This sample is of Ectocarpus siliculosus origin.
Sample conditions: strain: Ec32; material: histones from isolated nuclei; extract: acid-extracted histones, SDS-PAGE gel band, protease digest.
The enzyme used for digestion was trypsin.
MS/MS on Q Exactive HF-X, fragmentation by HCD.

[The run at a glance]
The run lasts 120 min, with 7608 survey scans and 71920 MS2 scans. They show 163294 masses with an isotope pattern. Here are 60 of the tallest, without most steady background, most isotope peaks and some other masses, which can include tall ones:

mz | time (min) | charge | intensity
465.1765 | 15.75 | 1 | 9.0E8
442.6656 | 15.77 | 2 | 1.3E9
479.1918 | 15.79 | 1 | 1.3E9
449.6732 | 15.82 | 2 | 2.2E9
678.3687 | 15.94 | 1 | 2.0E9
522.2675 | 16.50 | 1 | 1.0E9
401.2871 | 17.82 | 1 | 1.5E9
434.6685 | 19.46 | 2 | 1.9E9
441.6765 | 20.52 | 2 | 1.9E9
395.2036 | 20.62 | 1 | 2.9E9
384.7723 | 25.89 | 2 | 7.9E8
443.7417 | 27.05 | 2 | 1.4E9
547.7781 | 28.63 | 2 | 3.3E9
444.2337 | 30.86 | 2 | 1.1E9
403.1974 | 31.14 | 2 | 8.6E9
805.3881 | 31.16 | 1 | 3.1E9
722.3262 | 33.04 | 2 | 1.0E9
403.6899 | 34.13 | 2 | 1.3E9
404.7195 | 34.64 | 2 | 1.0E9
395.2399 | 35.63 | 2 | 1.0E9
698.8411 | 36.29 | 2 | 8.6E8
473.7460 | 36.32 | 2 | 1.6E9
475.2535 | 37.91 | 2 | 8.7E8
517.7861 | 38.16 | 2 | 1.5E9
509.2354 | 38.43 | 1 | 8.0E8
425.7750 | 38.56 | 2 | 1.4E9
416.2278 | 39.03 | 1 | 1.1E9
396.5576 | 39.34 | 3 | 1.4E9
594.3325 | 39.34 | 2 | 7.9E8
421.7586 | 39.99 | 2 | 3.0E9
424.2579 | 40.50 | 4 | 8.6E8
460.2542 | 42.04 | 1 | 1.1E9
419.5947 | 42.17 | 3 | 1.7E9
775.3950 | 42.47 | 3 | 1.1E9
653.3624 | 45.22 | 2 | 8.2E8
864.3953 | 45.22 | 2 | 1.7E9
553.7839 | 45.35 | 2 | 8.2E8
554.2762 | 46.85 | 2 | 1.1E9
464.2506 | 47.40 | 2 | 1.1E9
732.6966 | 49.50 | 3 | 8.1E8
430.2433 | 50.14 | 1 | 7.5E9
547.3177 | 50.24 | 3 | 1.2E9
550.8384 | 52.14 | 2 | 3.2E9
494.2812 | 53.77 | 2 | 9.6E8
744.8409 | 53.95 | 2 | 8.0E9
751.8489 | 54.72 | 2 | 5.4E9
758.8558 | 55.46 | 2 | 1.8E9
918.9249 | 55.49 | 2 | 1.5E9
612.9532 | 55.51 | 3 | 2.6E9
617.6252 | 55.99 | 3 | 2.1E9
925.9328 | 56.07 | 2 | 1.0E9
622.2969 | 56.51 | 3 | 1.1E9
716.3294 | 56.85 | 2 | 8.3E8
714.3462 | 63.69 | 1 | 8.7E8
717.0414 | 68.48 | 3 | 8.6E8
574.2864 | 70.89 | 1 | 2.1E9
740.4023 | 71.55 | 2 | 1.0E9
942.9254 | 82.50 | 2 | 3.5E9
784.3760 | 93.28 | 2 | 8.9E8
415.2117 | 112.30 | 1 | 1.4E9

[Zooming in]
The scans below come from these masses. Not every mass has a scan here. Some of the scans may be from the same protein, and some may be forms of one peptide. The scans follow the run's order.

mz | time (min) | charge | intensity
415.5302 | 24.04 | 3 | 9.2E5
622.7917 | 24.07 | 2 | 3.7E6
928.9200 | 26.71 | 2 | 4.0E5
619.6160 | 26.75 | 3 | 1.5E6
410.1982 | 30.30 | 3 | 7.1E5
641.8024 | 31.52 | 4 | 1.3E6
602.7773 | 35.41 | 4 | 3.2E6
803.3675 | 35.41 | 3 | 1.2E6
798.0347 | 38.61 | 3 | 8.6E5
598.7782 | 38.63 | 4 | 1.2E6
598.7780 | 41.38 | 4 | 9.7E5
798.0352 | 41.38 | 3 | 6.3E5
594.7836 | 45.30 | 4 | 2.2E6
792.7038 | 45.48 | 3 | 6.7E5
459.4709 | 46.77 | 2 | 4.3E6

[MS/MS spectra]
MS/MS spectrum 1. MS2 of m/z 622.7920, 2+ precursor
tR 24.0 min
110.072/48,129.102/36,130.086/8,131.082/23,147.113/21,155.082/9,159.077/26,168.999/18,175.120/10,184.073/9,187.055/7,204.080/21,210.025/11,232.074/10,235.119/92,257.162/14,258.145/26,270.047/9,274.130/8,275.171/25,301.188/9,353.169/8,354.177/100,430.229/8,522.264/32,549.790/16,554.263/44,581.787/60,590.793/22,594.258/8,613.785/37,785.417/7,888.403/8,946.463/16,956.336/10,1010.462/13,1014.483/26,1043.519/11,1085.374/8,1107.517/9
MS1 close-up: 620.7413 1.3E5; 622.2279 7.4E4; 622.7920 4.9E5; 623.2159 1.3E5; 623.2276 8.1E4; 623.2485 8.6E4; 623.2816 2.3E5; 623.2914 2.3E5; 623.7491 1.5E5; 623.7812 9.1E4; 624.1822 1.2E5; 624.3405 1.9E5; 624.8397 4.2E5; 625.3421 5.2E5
Peak assignments: imm(H) 110.072 | y1-H2O 129.102 | y1-NH3 130.086 | y1 147.113 | b2 235.119 | y2-H2O 257.162 | y2-NH3 258.145 | b3-H2O 274.130 | y2 275.171 | y10-CH4SO²⁺ 522.264 | y10²⁺ 554.263 | precursor-CH4SO²⁺ 590.793 | y5 594.258 | precursor-H2O²⁺ 613.785 | y9-CH4SO 946.463 | y9 1010.462 | y10-CH4SO 1043.519 | y10 1107.517
Candidate: HPGIM(+15.99)VGM(+15.99)DQK [0.99]

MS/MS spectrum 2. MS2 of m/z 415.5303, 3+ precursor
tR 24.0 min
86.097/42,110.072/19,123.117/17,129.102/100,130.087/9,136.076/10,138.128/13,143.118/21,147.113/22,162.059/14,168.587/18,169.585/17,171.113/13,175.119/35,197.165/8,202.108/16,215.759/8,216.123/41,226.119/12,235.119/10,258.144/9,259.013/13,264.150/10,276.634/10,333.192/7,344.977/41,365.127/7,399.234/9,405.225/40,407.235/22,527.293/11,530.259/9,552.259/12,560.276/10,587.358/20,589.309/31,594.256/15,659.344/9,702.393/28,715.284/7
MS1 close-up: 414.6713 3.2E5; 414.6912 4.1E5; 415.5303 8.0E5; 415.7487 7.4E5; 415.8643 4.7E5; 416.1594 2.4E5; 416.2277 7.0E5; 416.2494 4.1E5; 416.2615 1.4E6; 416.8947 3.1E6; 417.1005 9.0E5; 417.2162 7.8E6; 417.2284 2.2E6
Same neutral mass as scan 1, in a different charge state and at about the same time. The peaks in common include that scan's b2, y1 and y5.
Peak assignments: imm(L/I) 86.097 | imm(H) 110.072 | y1-H2O 129.102 | y1-NH3 130.087 | y1 147.113 | b2 235.119 | y2-NH3 258.144 | b5²⁺ 276.634 | b4 405.225 | y5-CH4SO 530.259 | b5 552.259 | y5 594.256
Candidate: HPGIM(+15.99)VGM(+15.99)DQK [0.99]

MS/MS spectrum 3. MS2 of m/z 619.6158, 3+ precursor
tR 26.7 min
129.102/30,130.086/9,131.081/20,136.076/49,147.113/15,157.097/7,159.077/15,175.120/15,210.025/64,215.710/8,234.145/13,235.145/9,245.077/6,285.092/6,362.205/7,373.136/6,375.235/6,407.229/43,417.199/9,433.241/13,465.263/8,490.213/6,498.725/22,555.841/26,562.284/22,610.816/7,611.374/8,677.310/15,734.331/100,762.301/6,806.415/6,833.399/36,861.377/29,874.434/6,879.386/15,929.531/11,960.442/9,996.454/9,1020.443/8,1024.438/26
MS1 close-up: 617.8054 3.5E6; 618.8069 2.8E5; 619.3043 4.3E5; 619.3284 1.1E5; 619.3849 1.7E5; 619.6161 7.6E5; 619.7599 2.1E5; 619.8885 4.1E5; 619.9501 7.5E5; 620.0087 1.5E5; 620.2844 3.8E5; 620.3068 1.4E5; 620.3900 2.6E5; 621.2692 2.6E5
Peak assignments: a2 129.102 | y1-NH3 130.086 | imm(Y) 136.076 | y1 147.113 | b2 157.097 | y2 234.145 | internal DE 245.077 | y3 362.205 | internal GDEA 373.136 | y8²⁺ 417.199 | y4 433.241 | y5 562.284 | y6 677.310 | y7 734.331 | y8 833.399 | b8 861.377 | y16²⁺ 879.386 | b9-CH4SO 960.442 | b9 1024.438
Candidate: VGM(+15.99)DQKDAYVGDEAQSK [0.99]

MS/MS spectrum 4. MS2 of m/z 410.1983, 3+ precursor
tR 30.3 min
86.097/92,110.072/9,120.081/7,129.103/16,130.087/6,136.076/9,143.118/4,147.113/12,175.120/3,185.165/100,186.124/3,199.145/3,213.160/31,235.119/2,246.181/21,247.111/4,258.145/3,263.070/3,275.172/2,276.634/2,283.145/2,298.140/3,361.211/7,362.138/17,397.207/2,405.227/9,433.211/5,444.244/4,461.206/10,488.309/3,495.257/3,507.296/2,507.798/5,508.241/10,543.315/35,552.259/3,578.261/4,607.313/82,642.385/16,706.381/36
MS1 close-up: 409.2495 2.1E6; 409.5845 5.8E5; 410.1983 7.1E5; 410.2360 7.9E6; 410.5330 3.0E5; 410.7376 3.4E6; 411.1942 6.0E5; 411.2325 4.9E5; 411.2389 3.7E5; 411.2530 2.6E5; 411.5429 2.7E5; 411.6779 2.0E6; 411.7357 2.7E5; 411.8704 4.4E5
Compared with scan 2, this peptide measures about 16.00 Da lighter. Recurring here: scan 2's b2, b4, b5, b5²⁺ and y1. Shifted by that mass: scan 2's y5 to 578.261.
Peak assignments: imm(L/I) 86.097 | imm(H) 110.072 | y1-H2O 129.103 | y1-NH3 130.087 | y1 147.113 | b2 235.119 | y2-NH3 258.145 | y2 275.172 | b5²⁺ 276.634 | b4 405.227 | b5 552.259 | y5 578.261
Candidate: HPGIM(+15.99)VGMDQK [0.99]
Likely co-fragmented peptide: IVVM(+15.99)DVK [z=2] - b2 213.160 | y2 246.181 | y3 361.211 | y4 508.241 | y5 607.313 | y6 706.381

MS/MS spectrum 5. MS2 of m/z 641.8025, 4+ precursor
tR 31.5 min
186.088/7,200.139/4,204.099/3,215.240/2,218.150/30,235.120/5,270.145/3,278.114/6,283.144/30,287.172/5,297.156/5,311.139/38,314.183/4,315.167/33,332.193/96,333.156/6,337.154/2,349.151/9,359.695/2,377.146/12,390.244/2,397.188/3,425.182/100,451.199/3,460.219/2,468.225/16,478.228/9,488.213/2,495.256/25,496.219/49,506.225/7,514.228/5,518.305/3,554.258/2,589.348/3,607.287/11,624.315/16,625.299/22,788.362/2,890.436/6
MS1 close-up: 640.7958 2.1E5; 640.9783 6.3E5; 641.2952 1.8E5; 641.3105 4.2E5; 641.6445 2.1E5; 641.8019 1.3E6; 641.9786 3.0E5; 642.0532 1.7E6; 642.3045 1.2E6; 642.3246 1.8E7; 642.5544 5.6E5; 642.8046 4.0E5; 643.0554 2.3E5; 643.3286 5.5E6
Peak assignments: b2 235.120 | y6²⁺ 359.695 | y3 390.244 | y9²⁺ 495.256 | y4 518.305 | y5 589.348 | b14²⁺ 788.362 | y8 890.436
Candidate: HPGIM(+15.99)VGM(+15.99)DQKDAYVGDEAQSKR [0.90]

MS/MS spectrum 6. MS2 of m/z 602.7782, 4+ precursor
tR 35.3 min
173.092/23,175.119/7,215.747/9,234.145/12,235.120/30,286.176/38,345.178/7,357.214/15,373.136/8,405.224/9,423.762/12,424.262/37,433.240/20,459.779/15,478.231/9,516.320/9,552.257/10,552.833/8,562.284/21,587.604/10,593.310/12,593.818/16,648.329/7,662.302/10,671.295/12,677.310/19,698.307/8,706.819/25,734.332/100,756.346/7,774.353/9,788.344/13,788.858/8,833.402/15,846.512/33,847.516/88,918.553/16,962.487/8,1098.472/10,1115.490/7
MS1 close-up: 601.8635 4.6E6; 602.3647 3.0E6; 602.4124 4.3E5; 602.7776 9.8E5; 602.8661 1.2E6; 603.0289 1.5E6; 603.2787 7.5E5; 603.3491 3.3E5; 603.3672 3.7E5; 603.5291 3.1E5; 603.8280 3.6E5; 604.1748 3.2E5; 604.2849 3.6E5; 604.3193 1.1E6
Relative to scan 5, this peptide measures about 156.10 Da lighter. The peaks in common include scan 5's b2 and b14²⁺. Moved by the same mass: scan 5's y3 to 234.145 (y2 here), y5 to 433.240 (y4 here), y8 to 734.332 (y7 here).
Peak assignments: y3-NH3²⁺ 173.092 | y2 234.145 | b2 235.120 | y3-NH3 345.178 | internal GDEA 373.136 | b4 405.224 | y4 433.240 | internal KDAY 478.231 | b5 552.257 | y5 562.284 | b12-H2O²⁺ 662.302 | b12²⁺ 671.295 | y6 677.310 | b13-NH3²⁺ 698.307 | b13²⁺ 706.819 | y7 734.332 | b14²⁺ 788.344 | y8 833.402 | b10 1098.472
Candidate: HPGIM(+15.99)VGM(+15.99)DQKDAYVGDEAQSK [0.99]

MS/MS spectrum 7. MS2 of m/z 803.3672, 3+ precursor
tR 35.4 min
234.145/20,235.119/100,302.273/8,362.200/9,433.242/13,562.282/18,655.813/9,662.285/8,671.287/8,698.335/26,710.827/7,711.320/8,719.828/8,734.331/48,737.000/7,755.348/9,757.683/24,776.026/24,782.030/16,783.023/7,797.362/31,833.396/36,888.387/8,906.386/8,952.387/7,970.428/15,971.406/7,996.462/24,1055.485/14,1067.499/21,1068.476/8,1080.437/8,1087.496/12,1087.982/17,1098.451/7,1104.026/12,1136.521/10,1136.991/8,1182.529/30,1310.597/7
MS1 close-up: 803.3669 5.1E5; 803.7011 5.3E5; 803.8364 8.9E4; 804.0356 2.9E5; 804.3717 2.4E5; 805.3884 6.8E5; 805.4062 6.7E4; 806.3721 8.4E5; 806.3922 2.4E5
The same neutral mass as scan 6, in a different charge state and at about the same time. Recurring here: scan 6's b2, b10, b12²⁺, y2, y4, y5, y7 and y8.
Peak assignments: y2 234.145 | b2 235.119 | y3 362.200 | y4 433.242 | y5 562.282 | y12²⁺ 655.813 | b12-H2O²⁺ 662.285 | b12²⁺ 671.287 | y13-H2O²⁺ 710.827 | y13-NH3²⁺ 711.320 | y7 734.331 | y21³⁺ 757.683 | precursor-CH4SO³⁺ 782.030 | precursor-H2O³⁺ 797.362 | y8 833.396 | b9-H2O 952.387 | b9 970.428 | y9 996.462 | y20-CH4SO²⁺ 1055.485 | y10 1067.499 | y20²⁺ 1087.496 | b20²⁺ 1087.982 | b10 1098.451 | y11 1182.529 | y12 1310.597
Candidate: HPGIM(+15.99)VGM(+15.99)DQKDAYVGDEAQSK [0.99]

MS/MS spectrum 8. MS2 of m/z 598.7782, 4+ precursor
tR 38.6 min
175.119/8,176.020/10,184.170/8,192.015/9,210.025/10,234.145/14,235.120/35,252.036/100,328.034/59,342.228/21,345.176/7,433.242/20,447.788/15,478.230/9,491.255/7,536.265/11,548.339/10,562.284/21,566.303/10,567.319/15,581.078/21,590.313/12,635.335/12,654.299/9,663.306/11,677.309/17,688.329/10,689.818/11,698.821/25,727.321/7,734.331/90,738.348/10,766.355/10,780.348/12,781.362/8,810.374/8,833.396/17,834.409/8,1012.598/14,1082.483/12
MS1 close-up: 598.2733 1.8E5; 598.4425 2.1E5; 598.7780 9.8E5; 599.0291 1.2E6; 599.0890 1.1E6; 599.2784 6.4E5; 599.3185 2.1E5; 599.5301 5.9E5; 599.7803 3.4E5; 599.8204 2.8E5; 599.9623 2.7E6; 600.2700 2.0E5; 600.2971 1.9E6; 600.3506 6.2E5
Against scan 7, this peptide measures about 16.00 Da lighter. Recurring here: that scan's b2, y2, y4, y5, y7 and y8.
Peak assignments: y2 234.145 | b2 235.120 | y3-NH3 345.176 | y4 433.242 | internal KDAY 478.230 | b5 536.265 | y5 562.284 | b6 635.335 | b12-H2O²⁺ 654.299 | b12²⁺ 663.306 | y6 677.309 | b13-H2O²⁺ 689.818 | b13²⁺ 698.821 | y7 734.331 | b14²⁺ 780.348 | y8 833.396 | b10 1082.483
Candidate: HPGIMVGM(+15.99)DQKDAYVGDEAQSK [0.98]

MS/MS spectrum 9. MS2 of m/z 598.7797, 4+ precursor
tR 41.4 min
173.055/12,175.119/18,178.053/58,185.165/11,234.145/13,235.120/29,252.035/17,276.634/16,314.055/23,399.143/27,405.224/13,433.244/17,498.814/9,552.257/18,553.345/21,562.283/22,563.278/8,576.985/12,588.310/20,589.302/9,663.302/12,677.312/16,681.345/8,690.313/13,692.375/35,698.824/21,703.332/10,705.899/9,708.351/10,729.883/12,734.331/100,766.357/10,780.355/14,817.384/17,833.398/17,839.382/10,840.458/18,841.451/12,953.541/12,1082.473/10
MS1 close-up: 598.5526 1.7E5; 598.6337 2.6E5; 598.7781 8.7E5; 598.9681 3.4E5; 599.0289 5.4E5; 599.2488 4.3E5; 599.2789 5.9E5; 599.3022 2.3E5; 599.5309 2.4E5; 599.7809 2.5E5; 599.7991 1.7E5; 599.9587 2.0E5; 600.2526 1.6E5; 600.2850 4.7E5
The same precursor as scan 8, but 3 min later. A modification may sit on another residue here, which would move the fragments between the two sites. Recurring here: scan 8's b13²⁺, b14²⁺, y2, y4, y5, y6, y7 and y8.
Peak assignments: internal GD 173.055 | y2 234.145 | b2 235.120 | b5²⁺ 276.634 | b4 405.224 | y4 433.244 | b5 552.257 | y5 562.283 | b12²⁺ 663.302 | y6 677.312 | b13-NH3²⁺ 690.313 | b13²⁺ 698.824 | b7 708.351 | y7 734.331 | b14²⁺ 780.355 | y8 833.398 | b8 839.382 | b10 1082.473
Candidate: HPGIM(+15.99)VGMDQKDAYVGDEAQSK [0.99]

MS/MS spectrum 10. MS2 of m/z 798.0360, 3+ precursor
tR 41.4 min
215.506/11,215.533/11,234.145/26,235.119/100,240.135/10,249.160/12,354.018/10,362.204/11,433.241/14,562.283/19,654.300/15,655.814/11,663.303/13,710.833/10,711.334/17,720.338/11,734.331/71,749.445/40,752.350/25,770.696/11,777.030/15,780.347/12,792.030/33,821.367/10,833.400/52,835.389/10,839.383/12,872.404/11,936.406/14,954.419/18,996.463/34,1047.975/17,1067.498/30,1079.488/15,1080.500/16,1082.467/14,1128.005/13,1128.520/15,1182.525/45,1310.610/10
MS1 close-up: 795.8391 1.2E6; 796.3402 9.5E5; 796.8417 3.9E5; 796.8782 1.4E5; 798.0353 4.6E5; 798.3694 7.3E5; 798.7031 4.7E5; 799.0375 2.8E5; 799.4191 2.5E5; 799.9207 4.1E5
Same neutral mass as scan 8, in a different charge state, but 3 min later. A modification may sit on another residue here, which would move the fragments between the two sites. The peaks in common include that scan's b10, b12²⁺, b14²⁺, y2, y4, y5, y7 and y8.
Peak assignments: y2 234.145 | b2 235.119 | y3 362.204 | y4 433.241 | y5 562.283 | b12-H2O²⁺ 654.300 | y12²⁺ 655.814 | b12²⁺ 663.303 | y13-H2O²⁺ 710.833 | y13-NH3²⁺ 711.334 | y7 734.331 | y21³⁺ 752.350 | b14²⁺ 780.347 | precursor-H2O³⁺ 792.030 | y8 833.400 | b8 839.383 | b9-H2O 936.406 | b9 954.419 | y9 996.463 | y10 1067.498 | y20²⁺ 1079.488 | b10 1082.467 | y11 1182.525 | y12 1310.610
Candidate: HPGIM(+15.99)VGMDQKDAYVGDEAQSK [0.80] / HPGIMVGM(+15.99)DQKDAYVGDEAQSK [0.15]
The peaks do not settle the modification site.

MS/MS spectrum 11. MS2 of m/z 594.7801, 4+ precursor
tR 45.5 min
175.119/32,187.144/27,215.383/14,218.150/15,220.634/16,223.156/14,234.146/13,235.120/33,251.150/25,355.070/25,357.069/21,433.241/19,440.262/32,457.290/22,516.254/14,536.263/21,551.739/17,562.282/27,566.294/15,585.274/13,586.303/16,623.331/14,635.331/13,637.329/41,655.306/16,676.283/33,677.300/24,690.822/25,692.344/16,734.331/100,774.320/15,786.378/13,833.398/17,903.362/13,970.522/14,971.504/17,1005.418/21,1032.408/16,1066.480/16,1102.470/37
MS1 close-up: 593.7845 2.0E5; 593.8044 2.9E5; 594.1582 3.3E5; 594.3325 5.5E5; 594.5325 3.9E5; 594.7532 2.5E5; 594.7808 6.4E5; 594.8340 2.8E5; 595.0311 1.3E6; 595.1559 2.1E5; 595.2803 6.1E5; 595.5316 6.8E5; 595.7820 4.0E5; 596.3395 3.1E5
Compared with scan 8, the neutral mass is about 15.99 Da lighter. Shared peaks include scan 8's b2, b5, b6, y2, y4, y5, y7 and y8. Shifted by that mass, divided by the ion's charge: that scan's b10 to 1066.480, b12²⁺ to 655.306, b13²⁺ to 690.822.
Peak assignments: y2 234.146 | b2 235.120 | y4 433.241 | b5 536.263 | y5 562.282 | b6 635.331 | b12²⁺ 655.306 | b13²⁺ 690.822 | y7 734.331 | y8 833.398 | b10 1066.480
Candidate: HPGIMVGMDQKDAYVGDEAQSK [0.99]

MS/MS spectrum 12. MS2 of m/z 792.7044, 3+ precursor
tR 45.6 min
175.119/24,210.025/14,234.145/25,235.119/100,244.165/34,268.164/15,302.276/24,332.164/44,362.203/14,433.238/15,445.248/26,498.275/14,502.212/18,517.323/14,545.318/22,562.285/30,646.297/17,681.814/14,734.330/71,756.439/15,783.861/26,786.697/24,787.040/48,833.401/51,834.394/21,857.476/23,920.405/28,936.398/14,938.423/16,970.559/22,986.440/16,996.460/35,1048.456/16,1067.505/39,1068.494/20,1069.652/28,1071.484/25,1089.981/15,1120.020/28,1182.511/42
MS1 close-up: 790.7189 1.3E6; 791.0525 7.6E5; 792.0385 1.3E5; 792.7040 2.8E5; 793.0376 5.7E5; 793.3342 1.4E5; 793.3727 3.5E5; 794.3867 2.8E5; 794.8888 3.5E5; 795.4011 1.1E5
The same neutral mass as scan 11, in a different charge state and at about the same time. Shared peaks include scan 11's b2, y2, y4, y5, y7 and y8.
Peak assignments: y2 234.145 | b2 235.119 | internal PGI 268.164 | y3 362.203 | y4 433.238 | internal PGIMV 498.275 | y5 562.285 | b12-H2O²⁺ 646.297 | b13-H2O²⁺ 681.814 | y7 734.330 | precursor-H2O³⁺ 786.697 | precursor-NH3³⁺ 787.040 | y8 833.401 | b9-H2O 920.405 | b9 938.423 | y18²⁺ 986.440 | y9 996.460 | b10-H2O 1048.456 | y10 1067.505 | y20²⁺ 1071.484 | y21²⁺ 1120.020 | y11 1182.511
Candidate: HPGIMVGMDQKDAYVGDEAQSK [0.99]

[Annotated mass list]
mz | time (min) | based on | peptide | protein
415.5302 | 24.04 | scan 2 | HPGIM(+15.99)VGM(+15.99)DQK | ACT1
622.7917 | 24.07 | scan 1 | HPGIM(+15.99)VGM(+15.99)DQK | ACT1
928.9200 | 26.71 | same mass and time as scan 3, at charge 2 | VGM(+15.99)DQKDAYVGDEAQSK | ACT1
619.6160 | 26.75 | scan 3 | VGM(+15.99)DQKDAYVGDEAQSK | ACT1
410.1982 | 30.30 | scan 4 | HPGIM(+15.99)VGMDQK | ACT1
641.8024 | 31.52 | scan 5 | HPGIM(+15.99)VGM(+15.99)DQKDAYVGDEAQSKR | ACT1
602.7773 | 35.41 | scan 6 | HPGIM(+15.99)VGM(+15.99)DQKDAYVGDEAQSK | ACT1
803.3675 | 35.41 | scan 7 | HPGIM(+15.99)VGM(+15.99)DQKDAYVGDEAQSK | ACT1
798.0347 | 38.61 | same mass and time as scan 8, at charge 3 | HPGIMVGM(+15.99)DQKDAYVGDEAQSK | ACT1
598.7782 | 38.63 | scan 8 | HPGIMVGM(+15.99)DQKDAYVGDEAQSK | ACT1
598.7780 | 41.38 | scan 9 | HPGIM(+15.99)VGMDQKDAYVGDEAQSK | ACT1
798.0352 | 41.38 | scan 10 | HPGIM(+15.99)VGMDQKDAYVGDEAQSK (site uncertain) | ACT1
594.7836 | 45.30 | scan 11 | HPGIMVGMDQKDAYVGDEAQSK | ACT1
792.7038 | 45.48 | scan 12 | HPGIMVGMDQKDAYVGDEAQSK | ACT1
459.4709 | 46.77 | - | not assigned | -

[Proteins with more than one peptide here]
- Scans 1, 2, 3, 4, 5, 6, 7, 8, 9, 10, 11 and 12: 4 peptides of Actin (ACT1, D7FQK6). These scans cover residues 41-63 of its 376 residues.